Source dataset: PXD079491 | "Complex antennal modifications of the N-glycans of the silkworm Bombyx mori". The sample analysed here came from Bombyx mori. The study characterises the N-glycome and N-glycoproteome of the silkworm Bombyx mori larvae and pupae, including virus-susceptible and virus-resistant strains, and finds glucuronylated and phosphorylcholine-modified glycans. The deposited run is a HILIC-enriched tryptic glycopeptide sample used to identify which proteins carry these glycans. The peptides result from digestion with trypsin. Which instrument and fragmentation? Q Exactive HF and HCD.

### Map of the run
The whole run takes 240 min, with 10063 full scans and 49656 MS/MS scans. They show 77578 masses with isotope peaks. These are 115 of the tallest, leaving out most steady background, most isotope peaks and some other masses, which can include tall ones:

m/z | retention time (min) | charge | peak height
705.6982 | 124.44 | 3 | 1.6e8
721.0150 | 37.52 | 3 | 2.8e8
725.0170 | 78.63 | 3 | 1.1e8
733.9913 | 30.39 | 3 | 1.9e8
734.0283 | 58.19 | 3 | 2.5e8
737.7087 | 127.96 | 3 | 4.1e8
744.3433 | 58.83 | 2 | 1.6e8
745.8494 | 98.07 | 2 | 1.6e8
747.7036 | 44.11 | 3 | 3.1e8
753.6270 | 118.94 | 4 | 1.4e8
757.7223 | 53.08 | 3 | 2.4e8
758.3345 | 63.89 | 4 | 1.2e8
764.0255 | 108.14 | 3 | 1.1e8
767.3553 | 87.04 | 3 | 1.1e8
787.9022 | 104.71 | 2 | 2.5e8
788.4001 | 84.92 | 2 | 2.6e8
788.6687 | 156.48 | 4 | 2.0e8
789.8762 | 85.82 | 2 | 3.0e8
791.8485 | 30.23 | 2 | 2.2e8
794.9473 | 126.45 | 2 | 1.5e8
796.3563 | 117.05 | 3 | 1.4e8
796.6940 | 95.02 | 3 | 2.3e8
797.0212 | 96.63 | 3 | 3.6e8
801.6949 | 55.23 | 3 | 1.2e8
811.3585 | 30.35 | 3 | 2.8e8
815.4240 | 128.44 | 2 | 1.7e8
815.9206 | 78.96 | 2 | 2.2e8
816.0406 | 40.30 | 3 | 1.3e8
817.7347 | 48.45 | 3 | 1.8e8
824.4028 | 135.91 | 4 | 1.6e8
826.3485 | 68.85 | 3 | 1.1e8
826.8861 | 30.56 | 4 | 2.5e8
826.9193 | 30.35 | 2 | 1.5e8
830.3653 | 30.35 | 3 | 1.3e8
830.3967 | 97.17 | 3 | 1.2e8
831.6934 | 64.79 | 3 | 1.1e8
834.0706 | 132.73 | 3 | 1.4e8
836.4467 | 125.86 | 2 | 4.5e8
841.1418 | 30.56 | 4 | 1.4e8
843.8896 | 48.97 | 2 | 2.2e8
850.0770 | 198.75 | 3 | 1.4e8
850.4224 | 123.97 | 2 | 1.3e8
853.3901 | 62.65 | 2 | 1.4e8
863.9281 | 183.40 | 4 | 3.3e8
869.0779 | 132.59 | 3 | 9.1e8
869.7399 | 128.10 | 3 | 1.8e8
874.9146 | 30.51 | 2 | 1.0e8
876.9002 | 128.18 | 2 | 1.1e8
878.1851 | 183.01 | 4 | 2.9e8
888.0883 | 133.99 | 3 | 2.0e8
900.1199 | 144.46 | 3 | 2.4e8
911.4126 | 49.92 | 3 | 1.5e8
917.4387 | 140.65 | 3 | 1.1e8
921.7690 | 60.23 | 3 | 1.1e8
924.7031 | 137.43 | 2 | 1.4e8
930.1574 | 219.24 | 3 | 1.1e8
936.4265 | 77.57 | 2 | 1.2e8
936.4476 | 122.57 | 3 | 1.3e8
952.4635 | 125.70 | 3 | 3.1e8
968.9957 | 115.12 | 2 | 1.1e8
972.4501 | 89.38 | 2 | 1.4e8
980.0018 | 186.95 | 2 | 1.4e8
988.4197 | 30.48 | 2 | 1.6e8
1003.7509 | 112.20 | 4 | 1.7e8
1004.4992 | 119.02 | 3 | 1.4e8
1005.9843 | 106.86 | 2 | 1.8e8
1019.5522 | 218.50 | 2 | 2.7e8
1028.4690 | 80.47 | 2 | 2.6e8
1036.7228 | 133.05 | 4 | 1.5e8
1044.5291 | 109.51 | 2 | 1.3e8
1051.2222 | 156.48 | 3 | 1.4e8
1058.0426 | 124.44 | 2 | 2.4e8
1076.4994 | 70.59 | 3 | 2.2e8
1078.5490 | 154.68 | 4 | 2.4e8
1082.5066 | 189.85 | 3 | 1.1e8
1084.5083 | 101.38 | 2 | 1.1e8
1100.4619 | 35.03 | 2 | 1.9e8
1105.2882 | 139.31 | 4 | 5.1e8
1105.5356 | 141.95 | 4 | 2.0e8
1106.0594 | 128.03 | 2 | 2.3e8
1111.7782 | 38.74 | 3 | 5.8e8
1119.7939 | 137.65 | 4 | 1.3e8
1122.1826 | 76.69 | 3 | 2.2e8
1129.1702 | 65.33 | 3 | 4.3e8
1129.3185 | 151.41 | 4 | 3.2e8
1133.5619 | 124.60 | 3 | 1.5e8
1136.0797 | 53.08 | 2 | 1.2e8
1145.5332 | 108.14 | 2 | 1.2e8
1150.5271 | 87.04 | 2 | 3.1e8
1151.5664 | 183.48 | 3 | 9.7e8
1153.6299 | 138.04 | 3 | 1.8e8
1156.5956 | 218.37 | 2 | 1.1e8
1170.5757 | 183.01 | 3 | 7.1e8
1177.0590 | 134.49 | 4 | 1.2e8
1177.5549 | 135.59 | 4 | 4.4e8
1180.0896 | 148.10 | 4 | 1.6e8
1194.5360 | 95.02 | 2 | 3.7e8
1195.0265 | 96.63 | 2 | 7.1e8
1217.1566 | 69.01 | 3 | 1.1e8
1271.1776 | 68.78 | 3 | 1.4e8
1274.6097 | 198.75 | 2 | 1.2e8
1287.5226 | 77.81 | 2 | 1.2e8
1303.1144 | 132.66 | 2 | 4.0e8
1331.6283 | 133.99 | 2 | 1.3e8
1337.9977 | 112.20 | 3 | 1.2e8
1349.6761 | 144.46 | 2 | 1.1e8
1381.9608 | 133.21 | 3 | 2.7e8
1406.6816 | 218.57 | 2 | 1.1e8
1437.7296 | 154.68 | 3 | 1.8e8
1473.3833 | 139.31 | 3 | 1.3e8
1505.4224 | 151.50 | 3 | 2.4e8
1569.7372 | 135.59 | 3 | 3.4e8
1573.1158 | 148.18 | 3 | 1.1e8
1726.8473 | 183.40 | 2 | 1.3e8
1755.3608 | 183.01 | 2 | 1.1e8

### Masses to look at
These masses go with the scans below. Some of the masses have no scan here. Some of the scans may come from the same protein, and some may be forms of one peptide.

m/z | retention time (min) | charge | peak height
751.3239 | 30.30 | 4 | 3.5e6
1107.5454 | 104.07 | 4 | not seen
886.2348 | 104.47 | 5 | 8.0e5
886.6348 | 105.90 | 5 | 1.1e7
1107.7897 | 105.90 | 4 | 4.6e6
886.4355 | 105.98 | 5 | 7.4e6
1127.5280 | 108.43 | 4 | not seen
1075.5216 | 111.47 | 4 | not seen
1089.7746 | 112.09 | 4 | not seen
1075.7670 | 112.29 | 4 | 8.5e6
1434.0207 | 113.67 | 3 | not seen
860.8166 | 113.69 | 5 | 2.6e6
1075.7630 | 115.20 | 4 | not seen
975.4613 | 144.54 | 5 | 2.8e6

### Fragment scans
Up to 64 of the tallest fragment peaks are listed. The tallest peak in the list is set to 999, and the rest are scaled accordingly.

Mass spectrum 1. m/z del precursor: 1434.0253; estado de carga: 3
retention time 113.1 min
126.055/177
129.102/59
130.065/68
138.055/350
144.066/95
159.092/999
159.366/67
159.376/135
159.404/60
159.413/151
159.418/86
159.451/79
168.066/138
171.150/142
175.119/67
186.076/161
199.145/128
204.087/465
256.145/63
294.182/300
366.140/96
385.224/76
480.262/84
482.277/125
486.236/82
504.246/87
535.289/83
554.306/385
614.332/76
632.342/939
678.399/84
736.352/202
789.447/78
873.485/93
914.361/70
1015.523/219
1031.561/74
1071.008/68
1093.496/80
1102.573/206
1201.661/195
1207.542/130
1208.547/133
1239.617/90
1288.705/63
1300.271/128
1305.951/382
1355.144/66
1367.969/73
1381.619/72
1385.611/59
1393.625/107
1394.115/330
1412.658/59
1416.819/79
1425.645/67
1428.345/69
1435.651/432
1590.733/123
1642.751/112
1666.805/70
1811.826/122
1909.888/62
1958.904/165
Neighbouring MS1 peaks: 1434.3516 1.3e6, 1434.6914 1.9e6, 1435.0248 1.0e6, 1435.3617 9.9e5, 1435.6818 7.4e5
Sequence: VVWPPVPETN[+0.9840]GYHNPQQQSPVYDNNAQHSPSAQPPYQK - 0.80
Labelled peaks: 535.289 y4 | 632.342 y5 | 1015.523 y9 | 1239.617 y11 | 1666.805 y15 | 1071.008 y19++ | 1355.144 y24++ | 1590.733 y28++ | 1811.826 y32++ | 1909.888 y34++ | 1367.969 y36+++ | 199.145 b2 | 385.224 b3 | 482.277 b4 | 678.399 b6 | 129.102 y1-H2O | 171.150 a2 | 1428.345 precursor-NH3+++ | 294.182 internal-PPV | 480.262 internal-VWPP | 486.236 internal-QPPY | 159.092 W immonium

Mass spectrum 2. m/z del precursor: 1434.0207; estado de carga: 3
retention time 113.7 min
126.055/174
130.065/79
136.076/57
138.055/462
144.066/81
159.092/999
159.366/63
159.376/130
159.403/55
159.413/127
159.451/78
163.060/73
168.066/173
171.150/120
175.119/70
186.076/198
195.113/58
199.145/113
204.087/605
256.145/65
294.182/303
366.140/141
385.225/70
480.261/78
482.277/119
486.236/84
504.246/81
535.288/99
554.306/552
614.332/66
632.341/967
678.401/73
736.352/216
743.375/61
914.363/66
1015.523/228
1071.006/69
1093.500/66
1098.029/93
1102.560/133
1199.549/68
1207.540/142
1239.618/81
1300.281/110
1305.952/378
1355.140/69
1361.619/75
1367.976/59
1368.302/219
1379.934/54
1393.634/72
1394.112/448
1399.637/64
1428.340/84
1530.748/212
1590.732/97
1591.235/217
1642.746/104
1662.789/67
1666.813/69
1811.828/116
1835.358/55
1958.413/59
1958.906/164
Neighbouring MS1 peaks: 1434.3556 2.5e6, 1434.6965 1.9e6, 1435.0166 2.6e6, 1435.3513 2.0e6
Sequence: VVWPPVPETN[+0.9840]GYHNPQQQSPVYDNNAQHSPSAQPPYQK - 0.70 / VVWPPVPETNGYHN[+0.9840]PQQQSPVYDNNAQHSPSAQPPYQK - 0.15
Labelled peaks (first sequence): 535.288 y4 | 632.341 y5 | 1015.523 y9 | 1102.560 y10 | 1239.618 y11 | 1666.813 y15 | 1071.006 y19++ | 1355.140 y24++ | 1590.732 y28++ | 1811.828 y32++ | 1958.413 y35++ | 1367.976 y36+++ | 199.145 b2 | 385.225 b3 | 482.277 b4 | 678.401 b6 | 743.375 y6-NH3 | 1591.235 b28-NH3++ | 171.150 a2 | 1428.340 precursor-NH3+++ | 294.182 internal-PPV | 480.261 internal-VWPP | 486.236 internal-QPPY | 136.076 Y immonium | 159.092 W immonium | 1368.302 y36+++ M+1 | 1958.906 y35++ M+1

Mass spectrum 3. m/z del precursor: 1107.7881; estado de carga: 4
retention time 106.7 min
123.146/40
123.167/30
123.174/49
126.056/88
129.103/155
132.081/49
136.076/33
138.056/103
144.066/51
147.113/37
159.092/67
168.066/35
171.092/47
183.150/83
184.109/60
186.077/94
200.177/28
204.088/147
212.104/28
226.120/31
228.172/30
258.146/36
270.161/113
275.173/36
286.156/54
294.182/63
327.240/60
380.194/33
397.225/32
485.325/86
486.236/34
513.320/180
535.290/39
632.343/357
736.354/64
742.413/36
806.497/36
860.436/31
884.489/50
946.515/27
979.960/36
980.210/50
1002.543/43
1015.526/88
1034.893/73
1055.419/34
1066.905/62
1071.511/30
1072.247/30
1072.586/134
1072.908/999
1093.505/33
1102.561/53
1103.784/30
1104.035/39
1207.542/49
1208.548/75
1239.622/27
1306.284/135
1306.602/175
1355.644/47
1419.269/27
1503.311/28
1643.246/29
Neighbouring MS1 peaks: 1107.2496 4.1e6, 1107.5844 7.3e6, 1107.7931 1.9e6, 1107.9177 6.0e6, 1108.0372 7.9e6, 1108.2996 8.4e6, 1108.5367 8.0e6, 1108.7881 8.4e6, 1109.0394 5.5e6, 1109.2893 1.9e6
Sequence: KVVWPPVPETN[+0.9840]GYHNPQQQSPVYDNNAQHSPSAQPPYQK - 0.35 / KVVWPPVPETNGYHNPQQQSPVYDN[+0.9840]NAQHSPSAQPPYQK - 0.15 / KVVWPPVPETNGYHNPQQQSPVYDNN[+0.9840]AQHSPSAQPPYQK - 0.15 / KVVWPPVPETNGYHN[+0.9840]PQQQSPVYDNNAQHSPSAQPPYQK - 0.05
Labelled peaks (first sequence): 147.113 y1 | 275.173 y2 | 535.290 y4 | 632.343 y5 | 1015.526 y9 | 1102.561 y10 | 1239.622 y11 | 228.172 b2 | 327.240 b3 | 513.320 b4 | 806.497 b7 | 860.436 b15++ | 129.103 y1-H2O | 258.146 y2-NH3 | 200.177 a2 | 485.325 a4 | 294.182 internal-PPV | 486.236 internal-QPPY | 136.076 Y immonium | 159.092 W immonium

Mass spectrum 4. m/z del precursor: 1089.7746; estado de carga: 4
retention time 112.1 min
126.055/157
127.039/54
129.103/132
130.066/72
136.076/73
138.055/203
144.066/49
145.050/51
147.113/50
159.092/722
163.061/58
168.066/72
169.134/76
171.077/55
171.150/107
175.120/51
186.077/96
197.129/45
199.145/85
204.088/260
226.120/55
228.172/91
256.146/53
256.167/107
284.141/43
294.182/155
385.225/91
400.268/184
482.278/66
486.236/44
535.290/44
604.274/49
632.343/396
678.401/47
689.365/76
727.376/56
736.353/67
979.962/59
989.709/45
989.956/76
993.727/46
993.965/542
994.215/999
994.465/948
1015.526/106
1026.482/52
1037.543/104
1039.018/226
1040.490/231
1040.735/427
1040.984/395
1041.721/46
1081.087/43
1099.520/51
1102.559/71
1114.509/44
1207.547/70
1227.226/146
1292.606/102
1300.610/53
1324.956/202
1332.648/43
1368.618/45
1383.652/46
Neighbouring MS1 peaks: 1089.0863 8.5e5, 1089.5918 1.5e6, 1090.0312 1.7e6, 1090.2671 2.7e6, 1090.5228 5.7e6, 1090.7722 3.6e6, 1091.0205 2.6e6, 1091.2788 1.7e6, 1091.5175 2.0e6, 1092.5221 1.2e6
Sequence: VVWPPVPETNGYHNPQQQSPVYDNNAQH[+57.0215]SPSAQPPYQK - 0.30 / VVWPPVPETNGYHNPQQQSPVYD[+57.0215]NNAQHSPSAQPPYQK - 0.05
Labelled peaks (first sequence): 147.113 y1 | 535.290 y4 | 632.343 y5 | 1015.526 y9 | 1102.559 y10 | 1099.520 y19++ | 1383.652 y24++ | 199.145 b2 | 385.225 b3 | 482.278 b4 | 678.401 b6 | 129.103 y1-H2O | 171.150 a2 | 294.182 internal-PPV | 486.236 internal-QPPY | 136.076 Y immonium | 159.092 W immonium

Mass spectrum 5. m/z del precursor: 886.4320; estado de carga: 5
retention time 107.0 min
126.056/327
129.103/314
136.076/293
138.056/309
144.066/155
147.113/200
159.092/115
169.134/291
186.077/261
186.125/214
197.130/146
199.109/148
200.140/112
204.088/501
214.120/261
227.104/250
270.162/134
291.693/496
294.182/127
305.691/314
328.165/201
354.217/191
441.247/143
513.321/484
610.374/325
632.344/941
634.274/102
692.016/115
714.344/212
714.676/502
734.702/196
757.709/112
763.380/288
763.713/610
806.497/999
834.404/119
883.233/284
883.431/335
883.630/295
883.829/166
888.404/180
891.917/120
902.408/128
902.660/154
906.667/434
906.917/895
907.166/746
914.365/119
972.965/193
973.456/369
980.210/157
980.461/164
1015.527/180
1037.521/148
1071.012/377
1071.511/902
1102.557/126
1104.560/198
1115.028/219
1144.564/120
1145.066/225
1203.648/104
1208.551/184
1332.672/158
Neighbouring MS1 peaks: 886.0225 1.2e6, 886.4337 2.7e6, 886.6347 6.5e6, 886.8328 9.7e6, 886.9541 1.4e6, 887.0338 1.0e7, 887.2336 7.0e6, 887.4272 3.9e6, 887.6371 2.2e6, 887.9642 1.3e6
Sequence: KVVWPPVPETN[+0.9840]GYHNPQQQSPVYDNNAQHSPSAQPPYQK - 0.30 / KVVWPPVPETNGYHNPQQQSPVYDN[+0.9840]NAQHSPSAQPPYQK - 0.20 / KVVWPPVPETNGYHNPQQQSPVYDNN[+0.9840]AQHSPSAQPPYQK - 0.20 / KVVWPPVPETNGYHNPQQQSPVYDNNAQ[+0.9840]HSPSAQPPYQK - 0.05
Labelled peaks (first sequence): 147.113 y1 | 632.344 y5 | 1015.527 y9 | 1102.557 y10 | 1071.012 y19++ | 714.344 y19+++ | 513.321 b4 | 610.374 b5 | 305.691 b5++ | 354.217 b6++ | 806.497 b7 | 1144.564 b20++ | 763.380 b20+++ | 129.103 y1-H2O | 294.182 internal-PPV | 136.076 Y immonium | 159.092 W immonium | 714.676 y19+++ M+1 | 763.713 b20+++ M+1 | 1071.511 y19++ M+1 | 1145.066 b20++ M+1

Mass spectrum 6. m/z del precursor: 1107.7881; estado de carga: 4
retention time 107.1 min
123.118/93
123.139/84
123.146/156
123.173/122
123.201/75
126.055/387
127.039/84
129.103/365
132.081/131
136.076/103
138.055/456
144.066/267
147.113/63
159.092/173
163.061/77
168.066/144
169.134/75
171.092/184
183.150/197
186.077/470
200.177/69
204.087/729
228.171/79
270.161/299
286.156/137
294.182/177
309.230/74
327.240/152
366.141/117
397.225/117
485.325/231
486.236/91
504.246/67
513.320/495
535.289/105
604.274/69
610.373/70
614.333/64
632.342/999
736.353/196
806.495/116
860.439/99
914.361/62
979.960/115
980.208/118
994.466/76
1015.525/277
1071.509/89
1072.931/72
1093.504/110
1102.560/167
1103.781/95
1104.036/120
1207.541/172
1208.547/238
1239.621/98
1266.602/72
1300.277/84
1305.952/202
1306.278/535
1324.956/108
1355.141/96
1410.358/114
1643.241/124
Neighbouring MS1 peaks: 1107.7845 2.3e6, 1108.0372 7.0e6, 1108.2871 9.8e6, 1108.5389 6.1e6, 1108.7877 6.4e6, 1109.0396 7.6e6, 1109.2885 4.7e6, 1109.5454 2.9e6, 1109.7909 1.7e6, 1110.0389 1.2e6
Sequence: KVVWPPVPETN[+0.9840]GYHNPQQQSPVYDNNAQHSPSAQPPYQK - 0.60 / KVVWPPVPETNGYHN[+0.9840]PQQQSPVYDNNAQHSPSAQPPYQK - 0.10
Labelled peaks (first sequence): 147.113 y1 | 535.289 y4 | 632.342 y5 | 1015.525 y9 | 1102.560 y10 | 1239.621 y11 | 1355.141 y24++ | 1305.952 y35+++ | 228.171 b2 | 327.240 b3 | 513.320 b4 | 610.373 b5 | 806.495 b7 | 860.439 b15++ | 129.103 y1-H2O | 309.230 b3-H2O | 200.177 a2 | 485.325 a4 | 294.182 internal-PPV | 486.236 internal-QPPY | 136.076 Y immonium | 159.092 W immonium | 1306.278 y35+++ M+1

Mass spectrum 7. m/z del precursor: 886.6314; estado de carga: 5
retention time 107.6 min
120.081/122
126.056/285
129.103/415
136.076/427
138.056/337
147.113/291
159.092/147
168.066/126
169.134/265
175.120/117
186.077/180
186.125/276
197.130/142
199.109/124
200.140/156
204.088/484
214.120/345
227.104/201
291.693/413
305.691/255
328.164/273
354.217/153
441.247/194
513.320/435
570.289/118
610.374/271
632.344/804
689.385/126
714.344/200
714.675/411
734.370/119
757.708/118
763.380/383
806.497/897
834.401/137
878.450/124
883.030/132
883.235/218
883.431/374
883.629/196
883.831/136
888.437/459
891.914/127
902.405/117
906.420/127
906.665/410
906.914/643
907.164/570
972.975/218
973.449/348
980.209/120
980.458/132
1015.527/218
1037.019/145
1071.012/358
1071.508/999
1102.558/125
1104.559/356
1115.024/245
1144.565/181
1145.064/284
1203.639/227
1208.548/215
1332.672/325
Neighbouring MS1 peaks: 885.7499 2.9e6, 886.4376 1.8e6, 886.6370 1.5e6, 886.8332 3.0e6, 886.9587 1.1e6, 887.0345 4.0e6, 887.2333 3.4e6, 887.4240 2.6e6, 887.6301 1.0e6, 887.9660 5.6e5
Sequence: KVVWPPVPETN[+0.9840]GYHNPQQQSPVYDNNAQHSPSAQPPYQK picked at isotope +1 - 0.50 / KVVWPPVPETNGYHNPQQQSPVYDN[+0.9840]NAQHSPSAQPPYQK picked at isotope +1 - 0.10 / KVVWPPVPETNGYHNPQQQSPVYDNN[+0.9840]AQHSPSAQPPYQK picked at isotope +1 - 0.10 / KVVWPPVPETNGYHN[+0.9840]PQQQSPVYDNNAQHSPSAQPPYQK picked at isotope +1 - 0.10
Labelled peaks (first sequence): 147.113 y1 | 632.344 y5 | 1015.527 y9 | 1102.558 y10 | 1071.012 y19++ | 714.344 y19+++ | 513.320 b4 | 610.374 b5 | 305.691 b5++ | 354.217 b6++ | 806.497 b7 | 1037.019 b18++ | 734.370 b19+++ | 1144.565 b20++ | 763.380 b20+++ | 129.103 y1-H2O | 883.030 precursor-NH3^5 | 136.076 Y immonium | 159.092 W immonium | 714.675 y19+++ M+1 | 883.235 precursor-NH3^5 M+1 | 883.431 precursor-NH3^5 M+2 | 883.629 precursor-NH3^5 M+3 | 1071.508 y19++ M+1 | 1145.064 b20++ M+1

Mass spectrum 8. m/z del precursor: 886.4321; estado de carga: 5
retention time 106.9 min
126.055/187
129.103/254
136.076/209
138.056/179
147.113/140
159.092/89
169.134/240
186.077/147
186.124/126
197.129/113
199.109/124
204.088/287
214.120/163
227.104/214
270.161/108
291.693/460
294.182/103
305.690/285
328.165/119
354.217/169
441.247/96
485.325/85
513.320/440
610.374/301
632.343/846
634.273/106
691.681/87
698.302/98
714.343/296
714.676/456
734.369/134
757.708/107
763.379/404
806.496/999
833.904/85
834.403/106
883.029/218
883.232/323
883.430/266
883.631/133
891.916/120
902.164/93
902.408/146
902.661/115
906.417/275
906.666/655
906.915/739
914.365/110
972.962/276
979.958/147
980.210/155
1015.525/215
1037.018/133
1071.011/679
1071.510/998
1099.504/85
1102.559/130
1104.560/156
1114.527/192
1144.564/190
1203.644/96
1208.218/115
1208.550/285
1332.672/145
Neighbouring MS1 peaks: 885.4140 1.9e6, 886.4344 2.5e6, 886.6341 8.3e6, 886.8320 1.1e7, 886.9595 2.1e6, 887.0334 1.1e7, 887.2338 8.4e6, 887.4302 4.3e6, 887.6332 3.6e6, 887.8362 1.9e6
Sequence: KVVWPPVPETN[+0.9840]GYHNPQQQSPVYDNNAQHSPSAQPPYQK - 0.65 / KVVWPPVPETNGYHN[+0.9840]PQQQSPVYDNNAQHSPSAQPPYQK - 0.10
Labelled peaks (first sequence): 147.113 y1 | 632.343 y5 | 1015.525 y9 | 1102.559 y10 | 833.904 y15++ | 1071.011 y19++ | 714.343 y19+++ | 1114.527 y20++ | 1208.218 y32+++ | 513.320 b4 | 610.374 b5 | 305.690 b5++ | 354.217 b6++ | 806.496 b7 | 1037.018 b18++ | 691.681 b18+++ | 734.369 b19+++ | 1144.564 b20++ | 763.379 b20+++ | 129.103 y1-H2O | 485.325 a4 | 883.029 precursor-NH3^5 | 169.134 internal-PV-CO | 197.129 internal-PV | 199.109 internal-PE-CO | 227.104 internal-PE | 294.182 internal-PPV | 136.076 Y immonium | 159.092 W immonium | 714.676 y19+++ M+1 | 834.403 y15++ M+1 | 883.232 precursor-NH3^5 M+1 | 883.430 precursor-NH3^5 M+2 | 883.631 precursor-NH3^5 M+3 | 1071.510 y19++ M+1 | 1208.550 y32+++ M+1

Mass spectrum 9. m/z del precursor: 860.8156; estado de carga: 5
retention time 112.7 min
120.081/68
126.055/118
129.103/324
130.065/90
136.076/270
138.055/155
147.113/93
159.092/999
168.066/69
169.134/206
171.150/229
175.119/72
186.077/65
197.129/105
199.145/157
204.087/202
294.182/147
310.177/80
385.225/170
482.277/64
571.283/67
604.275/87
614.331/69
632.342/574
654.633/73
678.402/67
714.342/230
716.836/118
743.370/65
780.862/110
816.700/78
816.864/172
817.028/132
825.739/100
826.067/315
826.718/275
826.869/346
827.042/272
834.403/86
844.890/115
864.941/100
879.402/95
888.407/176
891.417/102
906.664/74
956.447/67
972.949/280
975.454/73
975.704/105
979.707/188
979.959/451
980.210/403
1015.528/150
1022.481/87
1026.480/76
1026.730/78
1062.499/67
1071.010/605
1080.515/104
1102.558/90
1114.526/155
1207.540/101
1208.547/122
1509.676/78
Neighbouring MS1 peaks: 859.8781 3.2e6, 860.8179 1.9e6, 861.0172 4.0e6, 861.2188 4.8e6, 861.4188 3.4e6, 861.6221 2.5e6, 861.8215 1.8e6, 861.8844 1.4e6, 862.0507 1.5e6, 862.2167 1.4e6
Sequence: VVWPPVPETN[+0.9840]GYHNPQQQSPVYDNNAQHSPSAQPPYQK - 0.55 / VVWPPVPETNGYHN[+0.9840]PQQQSPVYDNNAQHSPSAQPPYQK - 0.10
Labelled peaks (first sequence): 147.113 y1 | 632.342 y5 | 1015.528 y9 | 1102.558 y10 | 891.417 y16++ | 1022.481 y18++ | 1071.010 y19++ | 714.342 y19+++ | 1114.526 y20++ | 199.145 b2 | 385.225 b3 | 482.277 b4 | 678.402 b6 | 1080.515 b19++ | 129.103 y1-H2O | 743.370 y6-NH3 | 1062.499 y19-NH3++ | 171.150 a2 | 169.134 internal-PV-CO | 197.129 internal-PV | 294.182 internal-PPV | 136.076 Y immonium | 159.092 W immonium

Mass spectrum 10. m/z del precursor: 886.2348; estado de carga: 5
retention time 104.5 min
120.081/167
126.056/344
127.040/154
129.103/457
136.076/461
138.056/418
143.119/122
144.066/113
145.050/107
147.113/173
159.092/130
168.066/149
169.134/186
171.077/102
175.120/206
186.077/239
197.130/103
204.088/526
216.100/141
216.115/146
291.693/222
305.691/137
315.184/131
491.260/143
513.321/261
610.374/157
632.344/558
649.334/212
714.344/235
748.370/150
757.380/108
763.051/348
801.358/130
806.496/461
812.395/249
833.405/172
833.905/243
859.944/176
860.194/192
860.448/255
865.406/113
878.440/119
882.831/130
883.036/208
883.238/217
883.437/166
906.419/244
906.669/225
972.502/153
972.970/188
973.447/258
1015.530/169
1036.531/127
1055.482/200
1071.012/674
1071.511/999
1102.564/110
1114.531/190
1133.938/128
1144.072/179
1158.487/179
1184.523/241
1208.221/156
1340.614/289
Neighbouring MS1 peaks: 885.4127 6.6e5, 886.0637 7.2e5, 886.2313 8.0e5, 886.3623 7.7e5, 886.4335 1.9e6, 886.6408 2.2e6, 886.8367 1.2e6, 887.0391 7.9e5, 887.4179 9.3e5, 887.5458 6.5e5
Sequence: KVVWPPVPETNGYHNPQQQSPVYDNNAQHSPSAQPPYQK - 0.90
Labelled peaks: 147.113 y1 | 632.344 y5 | 1015.530 y9 | 1102.564 y10 | 833.905 y15++ | 1071.012 y19++ | 714.344 y19+++ | 1114.531 y20++ | 513.321 b4 | 610.374 b5 | 305.691 b5++ | 806.496 b7 | 859.944 b15++ | 972.502 b17++ | 1036.531 b18++ | 1144.072 b20++ | 763.051 b20+++ | 129.103 y1-H2O | 882.831 precursor-NH3^5 | 136.076 Y immonium | 159.092 W immonium | 860.448 b15++ M+1 | 883.036 precursor-NH3^5 M+1 | 883.238 precursor-NH3^5 M+2 | 883.437 precursor-NH3^5 M+3 | 1071.511 y19++ M+1

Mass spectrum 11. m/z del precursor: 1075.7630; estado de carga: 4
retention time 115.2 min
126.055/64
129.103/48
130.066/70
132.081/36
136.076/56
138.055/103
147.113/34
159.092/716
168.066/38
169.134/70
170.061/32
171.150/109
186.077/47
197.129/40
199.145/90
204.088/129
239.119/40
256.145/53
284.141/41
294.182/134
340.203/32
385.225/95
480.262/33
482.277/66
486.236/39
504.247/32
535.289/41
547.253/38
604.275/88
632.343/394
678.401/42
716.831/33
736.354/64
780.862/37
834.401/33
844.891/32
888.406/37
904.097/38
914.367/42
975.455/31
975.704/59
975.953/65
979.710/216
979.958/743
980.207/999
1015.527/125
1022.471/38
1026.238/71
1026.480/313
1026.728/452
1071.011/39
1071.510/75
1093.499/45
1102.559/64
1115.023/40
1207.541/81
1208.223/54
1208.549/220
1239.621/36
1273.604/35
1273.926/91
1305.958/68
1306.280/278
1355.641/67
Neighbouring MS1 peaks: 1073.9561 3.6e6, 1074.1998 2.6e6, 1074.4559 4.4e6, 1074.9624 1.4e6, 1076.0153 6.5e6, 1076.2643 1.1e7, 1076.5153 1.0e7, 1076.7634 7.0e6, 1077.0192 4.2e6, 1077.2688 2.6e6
Sequence: VVWPPVPETNGYHNPQQQSPVYDN[+0.9840]NAQHSPSAQPPYQK - 0.35 / VVWPPVPETNGYHNPQQQSPVYDNN[+0.9840]AQHSPSAQPPYQK - 0.35 / VVWPPVPETNGYHNPQQQSPVYDNNAQ[+0.9840]HSPSAQPPYQK - 0.10
Labelled peaks (first sequence): 147.113 y1 | 535.289 y4 | 632.343 y5 | 1015.527 y9 | 1102.559 y10 | 1239.621 y11 | 834.401 y15++ | 1071.510 y19++ | 1115.023 y20++ | 1355.641 y24++ | 904.097 y24+++ | 1208.223 y32+++ | 1273.604 y34+++ | 1305.958 y35+++ | 979.710 y35++++ | 199.145 b2 | 385.225 b3 | 482.277 b4 | 678.401 b6 | 129.103 y1-H2O | 1071.011 b19-H2O++ | 171.150 a2 | 294.182 internal-PPV | 480.262 internal-VWPP | 486.236 internal-QPPY | 136.076 Y immonium | 159.092 W immonium | 979.958 y35++++ M+1 | 980.207 y35++++ M+2 | 1208.549 y32+++ M+1

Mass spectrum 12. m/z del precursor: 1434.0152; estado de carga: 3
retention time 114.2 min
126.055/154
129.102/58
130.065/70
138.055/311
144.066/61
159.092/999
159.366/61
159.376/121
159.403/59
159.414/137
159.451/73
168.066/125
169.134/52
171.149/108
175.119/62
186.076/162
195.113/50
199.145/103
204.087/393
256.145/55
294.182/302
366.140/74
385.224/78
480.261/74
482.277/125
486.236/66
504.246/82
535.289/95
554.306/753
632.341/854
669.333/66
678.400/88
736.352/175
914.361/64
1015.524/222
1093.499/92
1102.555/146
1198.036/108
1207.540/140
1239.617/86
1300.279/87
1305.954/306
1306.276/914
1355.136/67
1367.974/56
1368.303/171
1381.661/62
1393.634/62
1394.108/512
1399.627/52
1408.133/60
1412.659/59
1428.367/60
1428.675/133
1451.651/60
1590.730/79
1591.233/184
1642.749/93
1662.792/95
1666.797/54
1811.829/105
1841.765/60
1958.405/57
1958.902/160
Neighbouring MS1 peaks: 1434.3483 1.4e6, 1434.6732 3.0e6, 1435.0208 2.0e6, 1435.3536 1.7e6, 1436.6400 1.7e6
Compared with scan 10, this peptide measures about 127.11 Da lighter. Recurring here: that scan's y5, y9 and y10.
Sequence: VVWPPVPETN[+0.9840]GYHNPQQQSPVYDNNAQHSPSAQPPYQK - 0.55 / VVWPPVPETNGYHN[+0.9840]PQQQSPVYDNNAQHSPSAQPPYQK - 0.30
Labelled peaks (first sequence): 535.289 y4 | 632.341 y5 | 1015.524 y9 | 1102.555 y10 | 1239.617 y11 | 1666.797 y15 | 1355.136 y24++ | 1590.730 y28++ | 1811.829 y32++ | 1958.405 y35++ | 1367.974 y36+++ | 199.145 b2 | 385.224 b3 | 482.277 b4 | 678.400 b6 | 129.102 y1-H2O | 1591.233 b28-NH3++ | 171.149 a2 | 294.182 internal-PPV | 480.261 internal-VWPP | 486.236 internal-QPPY | 159.092 W immonium | 1368.303 y36+++ M+1 | 1958.902 y35++ M+1

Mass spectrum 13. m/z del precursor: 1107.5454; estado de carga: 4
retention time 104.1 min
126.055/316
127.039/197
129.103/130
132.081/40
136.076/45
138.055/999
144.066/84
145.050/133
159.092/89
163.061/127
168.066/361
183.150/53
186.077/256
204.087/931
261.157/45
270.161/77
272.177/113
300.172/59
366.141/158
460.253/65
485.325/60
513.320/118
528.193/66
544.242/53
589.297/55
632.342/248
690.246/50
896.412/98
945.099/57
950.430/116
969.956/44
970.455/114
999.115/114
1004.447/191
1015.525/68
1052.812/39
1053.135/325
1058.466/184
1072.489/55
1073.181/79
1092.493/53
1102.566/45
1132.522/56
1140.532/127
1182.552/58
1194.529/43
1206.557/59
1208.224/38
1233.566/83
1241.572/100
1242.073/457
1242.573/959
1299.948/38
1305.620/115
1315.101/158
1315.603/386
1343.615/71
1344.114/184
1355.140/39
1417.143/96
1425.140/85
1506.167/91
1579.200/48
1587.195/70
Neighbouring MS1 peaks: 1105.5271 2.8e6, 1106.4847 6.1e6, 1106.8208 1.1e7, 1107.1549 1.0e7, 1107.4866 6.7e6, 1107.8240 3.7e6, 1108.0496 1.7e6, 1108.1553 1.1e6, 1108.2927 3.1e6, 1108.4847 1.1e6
Same neutral mass as scan 10, at another charge and at about the same time. The peaks in common include that scan's b4, y5, y9 and y10.
Sequence: KVVWPPVPETNGYHNPQQQSPVYDNNAQHSPSAQPPYQK - 0.60
Labelled peaks: 632.342 y5 | 1015.525 y9 | 1102.566 y10 | 1242.573 y22++ | 1355.140 y24++ | 1132.522 y30+++ | 1305.620 y35+++ | 513.320 b4 | 129.103 y1-H2O | 485.325 a4 | 136.076 Y immonium | 159.092 W immonium

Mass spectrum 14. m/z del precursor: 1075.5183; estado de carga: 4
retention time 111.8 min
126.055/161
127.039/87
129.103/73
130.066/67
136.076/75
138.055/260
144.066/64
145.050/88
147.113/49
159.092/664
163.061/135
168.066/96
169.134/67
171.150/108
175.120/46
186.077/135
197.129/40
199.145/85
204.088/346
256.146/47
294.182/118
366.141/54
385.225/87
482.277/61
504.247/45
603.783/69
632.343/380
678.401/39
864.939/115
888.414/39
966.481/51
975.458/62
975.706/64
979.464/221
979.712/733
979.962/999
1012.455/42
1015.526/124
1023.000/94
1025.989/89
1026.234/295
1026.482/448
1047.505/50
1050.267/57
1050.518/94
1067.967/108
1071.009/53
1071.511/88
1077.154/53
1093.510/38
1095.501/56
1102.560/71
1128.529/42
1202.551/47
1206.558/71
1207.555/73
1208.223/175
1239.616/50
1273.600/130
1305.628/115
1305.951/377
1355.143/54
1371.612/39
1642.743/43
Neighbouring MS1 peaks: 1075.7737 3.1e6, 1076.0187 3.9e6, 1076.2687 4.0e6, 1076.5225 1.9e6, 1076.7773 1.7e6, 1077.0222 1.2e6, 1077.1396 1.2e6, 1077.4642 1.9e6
Against scan 10, this peptide measures about 128.09 Da lighter. Shared peaks include scan 10's y1, y5, y9, y10 and y19++. Shifted by that mass: that scan's b4 to 385.225 (b3 here), b5 to 482.277 (b4 here), b7 to 678.401 (b6 here).
Sequence: VVWPPVPETNGYHNPQQQSPVYDNNAQHSPSAQPPYQK - 0.90
Labelled peaks: 147.113 y1 | 632.343 y5 | 1015.526 y9 | 1102.560 y10 | 1239.616 y11 | 1071.009 y19++ | 1355.143 y24++ | 979.464 y35++++ | 1025.989 y36++++ | 199.145 b2 | 385.225 b3 | 482.277 b4 | 678.401 b6 | 129.103 y1-H2O | 1071.511 b19-NH3++ | 171.150 a2 | 294.182 internal-PPV | 136.076 Y immonium | 159.092 W immonium | 979.712 y35++++ M+1 | 979.962 y35++++ M+2 | 1026.234 y36++++ M+1 | 1026.482 y36++++ M+2

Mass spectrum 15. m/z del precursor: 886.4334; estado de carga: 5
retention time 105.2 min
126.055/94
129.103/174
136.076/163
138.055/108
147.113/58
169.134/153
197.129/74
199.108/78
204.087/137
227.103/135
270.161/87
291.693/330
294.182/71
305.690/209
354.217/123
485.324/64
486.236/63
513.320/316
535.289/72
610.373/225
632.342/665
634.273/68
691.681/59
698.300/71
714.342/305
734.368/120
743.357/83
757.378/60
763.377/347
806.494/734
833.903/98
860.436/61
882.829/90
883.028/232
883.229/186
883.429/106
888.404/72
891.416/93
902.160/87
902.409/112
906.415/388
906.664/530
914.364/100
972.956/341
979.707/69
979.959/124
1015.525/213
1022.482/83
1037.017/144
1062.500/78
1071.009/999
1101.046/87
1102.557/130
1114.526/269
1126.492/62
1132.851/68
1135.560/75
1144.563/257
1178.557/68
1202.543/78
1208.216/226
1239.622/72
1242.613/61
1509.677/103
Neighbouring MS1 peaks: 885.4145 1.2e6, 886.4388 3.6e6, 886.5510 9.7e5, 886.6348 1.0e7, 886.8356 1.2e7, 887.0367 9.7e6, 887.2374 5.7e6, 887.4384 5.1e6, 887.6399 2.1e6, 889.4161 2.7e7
Relative to scan 10, the neutral mass is about 0.99 Da heavier. The peaks in common include that scan's y1, y5, y9, y10, y15++, y19++, y19+++ and y20++. Shifted by that mass, divided by the ion's charge: scan 10's b15++ to 860.436, b18++ to 1037.017, b20++ to 1144.563, b20+++ to 763.377.
Sequence: KVVWPPVPETN[+0.9840]GYHNPQQQSPVYDNNAQHSPSAQPPYQK - 0.80 / KVVWPPVPETNGYHN[+0.9840]PQQQSPVYDNNAQHSPSAQPPYQK - 0.10
Labelled peaks (first sequence): 147.113 y1 | 535.289 y4 | 632.342 y5 | 1015.525 y9 | 1102.557 y10 | 1239.622 y11 | 833.903 y15++ | 891.416 y16++ | 972.956 y17++ | 1022.482 y18++ | 1071.009 y19++ | 714.342 y19+++ | 1114.526 y20++ | 743.357 y20+++ | 1178.557 y21++ | 1132.851 y30+++ | 1208.216 y32+++ | 513.320 b4 | 610.373 b5 | 305.690 b5++ | 354.217 b6++ | 806.494 b7 | 860.436 b15++ | 1037.017 b18++ | 691.681 b18+++ | 1101.046 b19++ | 734.368 b19+++ | 1144.563 b20++ | 763.377 b20+++ | 1242.613 b22++ | 129.103 y1-H2O | 1062.500 y19-NH3++ | 1135.560 b20-H2O++ | 485.324 a4 | 882.829 precursor-H2O^5 | 883.028 precursor-NH3^5 | 169.134 internal-PV-CO | 197.129 internal-PV | 199.108 internal-PE-CO | 227.103 internal-PE | 294.182 internal-PPV | 486.236 internal-QPPY | 136.076 Y immonium | 883.229 precursor-NH3^5 M+1 | 883.429 precursor-NH3^5 M+2

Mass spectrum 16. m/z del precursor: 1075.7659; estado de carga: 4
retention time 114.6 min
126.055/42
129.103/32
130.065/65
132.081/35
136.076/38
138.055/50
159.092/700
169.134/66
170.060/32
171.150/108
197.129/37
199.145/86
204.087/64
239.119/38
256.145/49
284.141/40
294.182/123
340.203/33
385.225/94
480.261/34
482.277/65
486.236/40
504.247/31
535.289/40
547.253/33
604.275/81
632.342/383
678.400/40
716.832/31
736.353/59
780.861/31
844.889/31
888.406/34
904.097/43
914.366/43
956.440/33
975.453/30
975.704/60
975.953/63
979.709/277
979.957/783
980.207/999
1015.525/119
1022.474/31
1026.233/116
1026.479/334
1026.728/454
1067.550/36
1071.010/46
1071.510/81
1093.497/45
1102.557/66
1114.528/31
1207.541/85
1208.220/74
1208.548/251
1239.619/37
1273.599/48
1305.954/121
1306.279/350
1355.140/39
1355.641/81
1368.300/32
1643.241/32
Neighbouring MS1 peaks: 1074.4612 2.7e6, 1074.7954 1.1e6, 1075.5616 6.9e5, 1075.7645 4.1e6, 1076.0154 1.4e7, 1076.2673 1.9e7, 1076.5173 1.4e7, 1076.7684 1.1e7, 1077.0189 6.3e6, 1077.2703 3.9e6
Compared with scan 14, this peptide measures about 0.99 Da heavier. The peaks in common include scan 14's b4, b6, y5, y9, y10, y11, y19++ and y24++. Shifted by that mass, divided by the ion's charge: that scan's y35++++ to 979.709, y36++++ to 1026.233.
Sequence: VVWPPVPETN[+0.9840]GYHNPQQQSPVYDNNAQHSPSAQPPYQK - 0.55 / VVWPPVPETNGYHNPQQQSPVYDNNAQHSPSAQPPYQK picked at isotope +1 - 0.15 / VVWPPVPETNGYHN[+0.9840]PQQQSPVYDNNAQHSPSAQPPYQK - 0.10
Labelled peaks (first sequence): 535.289 y4 | 632.342 y5 | 1015.525 y9 | 1102.557 y10 | 1239.619 y11 | 1022.474 y18++ | 1071.010 y19++ | 1114.528 y20++ | 1355.140 y24++ | 1208.220 y32+++ | 1273.599 y34+++ | 979.709 y35++++ | 1026.233 y36++++ | 199.145 b2 | 385.225 b3 | 482.277 b4 | 678.400 b6 | 129.103 y1-H2O | 171.150 a2 | 1071.510 precursor-NH3++++ | 294.182 internal-PPV | 480.261 internal-VWPP | 486.236 internal-QPPY | 136.076 Y immonium | 159.092 W immonium | 979.957 y35++++ M+1 | 980.207 y35++++ M+2 | 1026.479 y36++++ M+1 | 1026.728 y36++++ M+2 | 1208.548 y32+++ M+1 | 1355.641 y24++ M+1

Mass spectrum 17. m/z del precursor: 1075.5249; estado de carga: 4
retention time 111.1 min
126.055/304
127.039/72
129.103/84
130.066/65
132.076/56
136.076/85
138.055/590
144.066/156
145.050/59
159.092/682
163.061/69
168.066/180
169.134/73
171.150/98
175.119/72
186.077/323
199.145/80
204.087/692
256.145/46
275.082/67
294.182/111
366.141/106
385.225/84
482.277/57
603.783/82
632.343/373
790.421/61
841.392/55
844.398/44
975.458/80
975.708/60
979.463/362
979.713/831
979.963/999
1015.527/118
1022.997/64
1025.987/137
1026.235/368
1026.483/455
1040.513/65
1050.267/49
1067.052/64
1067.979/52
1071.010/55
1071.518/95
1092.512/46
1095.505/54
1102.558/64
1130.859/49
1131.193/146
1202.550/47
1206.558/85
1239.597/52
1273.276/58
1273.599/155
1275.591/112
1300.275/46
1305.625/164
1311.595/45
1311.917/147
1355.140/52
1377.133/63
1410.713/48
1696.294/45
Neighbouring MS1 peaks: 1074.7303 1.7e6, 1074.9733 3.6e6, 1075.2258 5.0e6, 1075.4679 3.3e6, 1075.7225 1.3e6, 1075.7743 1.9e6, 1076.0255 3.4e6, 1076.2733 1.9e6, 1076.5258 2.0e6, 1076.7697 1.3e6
Same precursor as scan 14. Recurring here: that scan's b4, y5, y9, y10, y19++, y24++, y35++++ and y36++++.
Sequence: VVWPPVPETNGYHNPQQQSPVYDNNAQHSPSAQPPYQK - 0.90
Labelled peaks: 632.343 y5 | 1015.527 y9 | 1102.558 y10 | 1071.010 y19++ | 1355.140 y24++ | 1273.276 y34+++ | 1305.625 y35+++ | 979.463 y35++++ | 1025.987 y36++++ | 199.145 b2 | 385.225 b3 | 482.277 b4 | 1095.505 b29+++ | 129.103 y1-H2O | 1071.518 b19-NH3++ | 171.150 a2 | 294.182 internal-PPV | 136.076 Y immonium | 159.092 W immonium | 979.713 y35++++ M+1 | 979.963 y35++++ M+2 | 1026.235 y36++++ M+1 | 1026.483 y36++++ M+2 | 1273.599 y34+++ M+1

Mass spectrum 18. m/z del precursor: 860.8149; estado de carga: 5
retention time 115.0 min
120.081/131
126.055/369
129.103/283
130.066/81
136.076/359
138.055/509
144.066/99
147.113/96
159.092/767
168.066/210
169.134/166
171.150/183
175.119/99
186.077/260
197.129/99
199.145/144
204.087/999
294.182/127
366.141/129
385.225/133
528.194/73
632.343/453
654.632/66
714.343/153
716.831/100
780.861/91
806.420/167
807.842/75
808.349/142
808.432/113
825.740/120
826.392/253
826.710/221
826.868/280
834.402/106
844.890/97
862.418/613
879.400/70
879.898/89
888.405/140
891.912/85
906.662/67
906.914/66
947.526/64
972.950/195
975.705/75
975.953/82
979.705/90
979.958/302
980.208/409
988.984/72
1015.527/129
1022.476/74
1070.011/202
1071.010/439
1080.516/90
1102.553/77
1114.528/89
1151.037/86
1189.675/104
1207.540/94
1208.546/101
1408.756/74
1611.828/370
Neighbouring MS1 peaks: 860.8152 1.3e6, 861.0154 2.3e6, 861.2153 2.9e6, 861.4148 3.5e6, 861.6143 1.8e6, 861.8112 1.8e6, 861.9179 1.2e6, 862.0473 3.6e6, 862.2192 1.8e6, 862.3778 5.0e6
Compared with scan 17, this peptide measures about 0.97 Da heavier. Shared peaks include that scan's b2, b3, y5, y9, y10 and y19++.
Sequence: VVWPPVPETN[+0.9840]GYHNPQQQSPVYDNNAQHSPSAQPPYQK - 0.60 / VVWPPVPETNGYHN[+0.9840]PQQQSPVYDNNAQHSPSAQPPYQK - 0.10 / VVWPPVPETNGYHNPQQQSPVYDNNAQHSPSAQPPYQK picked at isotope +1 - 0.05
Labelled peaks (first sequence): 147.113 y1 | 632.343 y5 | 1015.527 y9 | 1102.553 y10 | 1022.476 y18++ | 1071.010 y19++ | 714.343 y19+++ | 1114.528 y20++ | 199.145 b2 | 385.225 b3 | 1080.516 b19++ | 129.103 y1-H2O | 171.150 a2 | 294.182 internal-PPV | 136.076 Y immonium | 159.092 W immonium

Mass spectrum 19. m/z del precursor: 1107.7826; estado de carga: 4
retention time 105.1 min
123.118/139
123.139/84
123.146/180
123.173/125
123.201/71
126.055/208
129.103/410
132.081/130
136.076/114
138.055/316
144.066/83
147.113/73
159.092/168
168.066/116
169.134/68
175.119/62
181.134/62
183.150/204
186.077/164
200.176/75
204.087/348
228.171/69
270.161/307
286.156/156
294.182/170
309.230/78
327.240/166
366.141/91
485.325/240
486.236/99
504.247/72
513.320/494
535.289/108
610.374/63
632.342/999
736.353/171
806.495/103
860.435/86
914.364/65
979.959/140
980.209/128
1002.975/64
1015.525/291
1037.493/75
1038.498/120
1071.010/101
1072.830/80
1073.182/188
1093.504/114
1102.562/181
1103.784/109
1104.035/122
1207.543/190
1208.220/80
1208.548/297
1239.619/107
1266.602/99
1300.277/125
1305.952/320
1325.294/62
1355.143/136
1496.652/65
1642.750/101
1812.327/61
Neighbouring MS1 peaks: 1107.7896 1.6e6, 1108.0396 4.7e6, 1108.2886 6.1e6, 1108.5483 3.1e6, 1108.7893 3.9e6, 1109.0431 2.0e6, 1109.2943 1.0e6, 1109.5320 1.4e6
Against scan 10, the neutral mass is about 0.96 Da heavier. Shared peaks include scan 10's b4, b5, b7, y1, y5, y9, y10 and y19++. Moved by the same mass, divided by the ion's charge: that scan's b15++ to 860.435.
Sequence: KVVWPPVPETN[+0.9840]GYHNPQQQSPVYDNNAQHSPSAQPPYQK - 0.70 / KVVWPPVPETNGYHN[+0.9840]PQQQSPVYDNNAQHSPSAQPPYQK - 0.10
Labelled peaks (first sequence): 147.113 y1 | 535.289 y4 | 632.342 y5 | 1015.525 y9 | 1102.562 y10 | 1239.619 y11 | 1071.010 y19++ | 1355.143 y24++ | 1208.220 y32+++ | 1305.952 y35+++ | 228.171 b2 | 327.240 b3 | 513.320 b4 | 610.374 b5 | 806.495 b7 | 860.435 b15++ | 129.103 y1-H2O | 309.230 b3-H2O | 200.176 a2 | 485.325 a4 | 294.182 internal-PPV | 486.236 internal-QPPY | 136.076 Y immonium | 159.092 W immonium | 1208.548 y32+++ M+1

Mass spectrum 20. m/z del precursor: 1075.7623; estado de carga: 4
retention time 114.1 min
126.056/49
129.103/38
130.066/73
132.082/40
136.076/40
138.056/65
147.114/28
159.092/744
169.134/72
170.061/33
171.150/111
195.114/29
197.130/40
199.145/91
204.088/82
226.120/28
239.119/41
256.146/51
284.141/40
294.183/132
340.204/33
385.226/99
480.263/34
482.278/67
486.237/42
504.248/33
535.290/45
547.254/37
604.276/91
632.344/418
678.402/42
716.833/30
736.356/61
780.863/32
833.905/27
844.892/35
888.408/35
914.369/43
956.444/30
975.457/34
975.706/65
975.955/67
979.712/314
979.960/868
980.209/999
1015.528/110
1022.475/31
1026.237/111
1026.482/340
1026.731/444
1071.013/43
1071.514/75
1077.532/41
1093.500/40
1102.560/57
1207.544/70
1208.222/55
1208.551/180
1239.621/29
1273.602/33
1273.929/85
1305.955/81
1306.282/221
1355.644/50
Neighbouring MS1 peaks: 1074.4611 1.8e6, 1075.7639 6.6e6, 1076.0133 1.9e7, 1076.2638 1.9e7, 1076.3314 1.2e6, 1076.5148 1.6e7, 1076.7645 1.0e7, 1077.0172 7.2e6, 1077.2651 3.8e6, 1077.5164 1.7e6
Sequence: VVWPPVPETN[+0.9840]GYHNPQQQSPVYDNNAQHSPSAQPPYQK - 0.40 / VVWPPVPETNGYHNPQ[+0.9840]QQSPVYDNNAQHSPSAQPPYQK - 0.10 / VVWPPVPETNGYHNPQQQ[+0.9840]SPVYDNNAQHSPSAQPPYQK - 0.10 / VVWPPVPETNGYHNPQQ[+0.9840]QSPVYDNNAQHSPSAQPPYQK - 0.10
Labelled peaks (first sequence): 147.114 y1 | 535.290 y4 | 632.344 y5 | 1015.528 y9 | 1102.560 y10 | 1239.621 y11 | 833.905 y15++ | 1071.013 y19++ | 1208.222 y32+++ | 1273.602 y34+++ | 1305.955 y35+++ | 979.712 y35++++ | 1026.237 y36++++ | 199.145 b2 | 385.226 b3 | 482.278 b4 | 678.402 b6 | 129.103 y1-H2O | 171.150 a2 | 1071.514 precursor-NH3++++ | 294.183 internal-PPV | 480.263 internal-VWPP | 486.237 internal-QPPY | 136.076 Y immonium | 159.092 W immonium | 979.960 y35++++ M+1 | 980.209 y35++++ M+2 | 1026.482 y36++++ M+1 | 1026.731 y36++++ M+2 | 1208.551 y32+++ M+1 | 1273.929 y34+++ M+1 | 1306.282 y35+++ M+1

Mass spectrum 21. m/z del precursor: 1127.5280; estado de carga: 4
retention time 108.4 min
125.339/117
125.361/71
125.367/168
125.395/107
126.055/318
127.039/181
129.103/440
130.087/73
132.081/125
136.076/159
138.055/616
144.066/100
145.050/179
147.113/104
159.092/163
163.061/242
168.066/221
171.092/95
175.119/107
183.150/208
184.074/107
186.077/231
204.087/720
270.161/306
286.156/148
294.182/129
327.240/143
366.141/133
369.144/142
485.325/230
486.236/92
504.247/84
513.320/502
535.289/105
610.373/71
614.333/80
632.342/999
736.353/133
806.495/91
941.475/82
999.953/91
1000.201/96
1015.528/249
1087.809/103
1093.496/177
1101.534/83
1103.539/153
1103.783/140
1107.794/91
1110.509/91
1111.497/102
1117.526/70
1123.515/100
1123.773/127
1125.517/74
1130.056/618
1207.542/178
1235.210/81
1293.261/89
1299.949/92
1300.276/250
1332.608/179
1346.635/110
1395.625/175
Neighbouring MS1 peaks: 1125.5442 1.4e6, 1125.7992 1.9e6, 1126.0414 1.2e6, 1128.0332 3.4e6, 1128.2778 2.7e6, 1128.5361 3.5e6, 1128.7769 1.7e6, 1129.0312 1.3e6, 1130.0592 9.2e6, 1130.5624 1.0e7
Sequence: KVVWPPVPETNGYHNPQQQSPVYDNNAQHS[+79.9663]PSAQPPYQK - 0.25 / KVVWPPVPETNGYHNPQQQS[+79.9663]PVYDNNAQHSPSAQPPYQK - 0.10 / KVVWPPVPETNGY[+79.9663]HNPQQQSPVYDNNAQHSPSAQPPYQK - 0.10 / KVVWPPVPETNGYHNPQQQSPVY[+79.9663]DNNAQHSPSAQPPYQK - 0.05
Labelled peaks (first sequence): 147.113 y1 | 535.289 y4 | 632.342 y5 | 1015.528 y9 | 327.240 b3 | 513.320 b4 | 610.373 b5 | 806.495 b7 | 129.103 y1-H2O | 130.087 y1-NH3 | 485.325 a4 | 294.182 internal-PPV | 486.236 internal-QPPY | 136.076 Y immonium | 159.092 W immonium

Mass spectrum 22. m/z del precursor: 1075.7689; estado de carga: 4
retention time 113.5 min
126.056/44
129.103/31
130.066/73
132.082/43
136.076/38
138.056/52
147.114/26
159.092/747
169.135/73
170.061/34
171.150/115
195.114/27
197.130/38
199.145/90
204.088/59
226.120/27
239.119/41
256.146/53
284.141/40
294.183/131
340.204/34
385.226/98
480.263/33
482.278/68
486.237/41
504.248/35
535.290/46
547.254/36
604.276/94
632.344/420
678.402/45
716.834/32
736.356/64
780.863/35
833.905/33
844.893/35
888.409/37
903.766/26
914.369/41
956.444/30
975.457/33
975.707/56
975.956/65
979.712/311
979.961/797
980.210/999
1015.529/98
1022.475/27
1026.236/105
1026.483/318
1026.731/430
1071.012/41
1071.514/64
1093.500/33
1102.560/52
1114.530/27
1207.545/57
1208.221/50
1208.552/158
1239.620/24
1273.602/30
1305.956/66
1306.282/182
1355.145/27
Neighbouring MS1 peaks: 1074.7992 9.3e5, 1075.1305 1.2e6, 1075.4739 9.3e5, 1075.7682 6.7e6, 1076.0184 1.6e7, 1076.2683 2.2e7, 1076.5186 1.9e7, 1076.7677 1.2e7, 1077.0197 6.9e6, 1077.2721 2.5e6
Sequence: VVWPPVPETN[+0.9840]GYHNPQQQSPVYDNNAQHSPSAQPPYQK - 0.45 / VVWPPVPETNGYHNPQQQSPVYDNNAQHSPSAQPPYQK picked at isotope +1 - 0.25 / VVWPPVPETNGYHN[+0.9840]PQQQSPVYDNNAQHSPSAQPPYQK - 0.10
Labelled peaks (first sequence): 147.114 y1 | 535.290 y4 | 632.344 y5 | 1015.529 y9 | 1102.560 y10 | 1239.620 y11 | 833.905 y15++ | 1071.012 y19++ | 1114.530 y20++ | 1355.145 y24++ | 903.766 y24+++ | 1208.221 y32+++ | 1273.602 y34+++ | 1305.956 y35+++ | 979.712 y35++++ | 1026.236 y36++++ | 199.145 b2 | 385.226 b3 | 482.278 b4 | 678.402 b6 | 129.103 y1-H2O | 171.150 a2 | 1071.514 precursor-NH3++++ | 294.183 internal-PPV | 480.263 internal-VWPP | 486.237 internal-QPPY | 136.076 Y immonium | 159.092 W immonium | 979.961 y35++++ M+1 | 980.210 y35++++ M+2 | 1026.483 y36++++ M+1 | 1026.731 y36++++ M+2 | 1208.552 y32+++ M+1 | 1306.282 y35+++ M+1

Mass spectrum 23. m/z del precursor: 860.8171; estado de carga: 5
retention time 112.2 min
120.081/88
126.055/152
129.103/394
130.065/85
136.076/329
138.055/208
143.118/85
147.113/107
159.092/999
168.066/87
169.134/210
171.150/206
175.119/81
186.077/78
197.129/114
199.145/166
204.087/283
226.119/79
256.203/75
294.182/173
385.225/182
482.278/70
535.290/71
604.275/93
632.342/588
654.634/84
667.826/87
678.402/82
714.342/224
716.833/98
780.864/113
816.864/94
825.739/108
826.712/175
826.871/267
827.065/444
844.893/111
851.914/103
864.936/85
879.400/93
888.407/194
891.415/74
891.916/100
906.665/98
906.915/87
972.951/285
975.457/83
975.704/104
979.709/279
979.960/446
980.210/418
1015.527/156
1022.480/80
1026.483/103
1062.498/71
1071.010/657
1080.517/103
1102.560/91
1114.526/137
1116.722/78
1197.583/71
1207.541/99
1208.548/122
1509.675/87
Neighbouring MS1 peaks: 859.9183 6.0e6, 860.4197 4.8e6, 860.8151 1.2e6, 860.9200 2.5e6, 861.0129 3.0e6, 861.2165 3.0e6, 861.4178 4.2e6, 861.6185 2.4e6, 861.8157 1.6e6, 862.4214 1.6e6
Compared with scan 17, this peptide measures about 0.98 Da heavier. Recurring here: scan 17's b2, b3, b4, y5, y9, y10 and y19++.
Sequence: VVWPPVPETN[+0.9840]GYHNPQQQSPVYDNNAQHSPSAQPPYQK - 0.55 / VVWPPVPETNGYHN[+0.9840]PQQQSPVYDNNAQHSPSAQPPYQK - 0.10 / VVWPPVPETNGYHNPQQQSPVYDNNAQHSPSAQPPYQK picked at isotope +1 - 0.10
Labelled peaks (first sequence): 147.113 y1 | 535.290 y4 | 632.342 y5 | 1015.527 y9 | 1102.560 y10 | 891.415 y16++ | 1022.480 y18++ | 1071.010 y19++ | 714.342 y19+++ | 1114.526 y20++ | 199.145 b2 | 385.225 b3 | 482.278 b4 | 678.402 b6 | 1080.517 b19++ | 129.103 y1-H2O | 1062.498 y19-NH3++ | 171.150 a2 | 169.134 internal-PV-CO | 197.129 internal-PV | 226.119 internal-PQ | 294.182 internal-PPV | 136.076 Y immonium | 159.092 W immonium | 891.916 y16++ M+1

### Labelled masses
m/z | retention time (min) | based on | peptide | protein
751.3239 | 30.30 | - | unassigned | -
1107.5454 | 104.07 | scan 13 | KVVWPPVPETNGYHNPQQQSPVYDNNAQHSPSAQPPYQK (uncertain) | Zasp-like motif domain-containing protein (A0A8R2DJV7), if the peptide is right
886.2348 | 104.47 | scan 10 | KVVWPPVPETNGYHNPQQQSPVYDNNAQHSPSAQPPYQK | Zasp-like motif domain-containing protein (A0A8R2DJV7)
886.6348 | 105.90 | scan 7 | KVVWPPVPETN[+0.9840]GYHNPQQQSPVYDNNAQHSPSAQPPYQK picked at isotope +1 (uncertain) | Zasp-like motif domain-containing protein (A0A8R2DJV7)
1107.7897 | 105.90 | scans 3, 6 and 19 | KVVWPPVPETN[+0.9840]GYHNPQQQSPVYDNNAQHSPSAQPPYQK (uncertain) | Zasp-like motif domain-containing protein (A0A8R2DJV7), if the peptide is right
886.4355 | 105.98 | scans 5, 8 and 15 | KVVWPPVPETN[+0.9840]GYHNPQQQSPVYDNNAQHSPSAQPPYQK (site uncertain) | Zasp-like motif domain-containing protein (A0A8R2DJV7)
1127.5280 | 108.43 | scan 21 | KVVWPPVPETNGYHNPQQQSPVYDNNAQHS[+79.9663]PSAQPPYQK (only a guess) | Zasp-like motif domain-containing protein (A0A8R2DJV7), if the peptide is right
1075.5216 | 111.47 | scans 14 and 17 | VVWPPVPETNGYHNPQQQSPVYDNNAQHSPSAQPPYQK | Zasp-like motif domain-containing protein (A0A8R2DJV7)
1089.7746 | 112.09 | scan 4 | VVWPPVPETNGYHNPQQQSPVYDNNAQH[+57.0215]SPSAQPPYQK (only a guess) | Zasp-like motif domain-containing protein (A0A8R2DJV7), if the peptide is right
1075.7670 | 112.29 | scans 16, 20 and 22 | VVWPPVPETN[+0.9840]GYHNPQQQSPVYDNNAQHSPSAQPPYQK (uncertain) | Zasp-like motif domain-containing protein (A0A8R2DJV7), if the peptide is right
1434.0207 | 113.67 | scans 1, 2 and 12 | VVWPPVPETN[+0.9840]GYHNPQQQSPVYDNNAQHSPSAQPPYQK (uncertain) | Zasp-like motif domain-containing protein (A0A8R2DJV7), if the peptide is right
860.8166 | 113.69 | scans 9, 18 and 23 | VVWPPVPETN[+0.9840]GYHNPQQQSPVYDNNAQHSPSAQPPYQK (uncertain) | Zasp-like motif domain-containing protein (A0A8R2DJV7), if the peptide is right
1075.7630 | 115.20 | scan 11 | VVWPPVPETNGYHNPQQQSPVYDN[+0.9840]NAQHSPSAQPPYQK (only a guess) | Zasp-like motif domain-containing protein (A0A8R2DJV7), if the peptide is right
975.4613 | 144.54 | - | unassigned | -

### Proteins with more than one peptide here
- Scans 2, 7, 10, 12, 14, 15 and 17: 2 peptides of Zasp-like motif domain-containing protein (A0A8R2DJV7). These scans cover residues 135-173 of its 421 residues. Scans 1, 3, 4, 5, 6, 8, 9, 11, 13, 16, 18, 19, 20, 21, 22 and 23 may belong here too.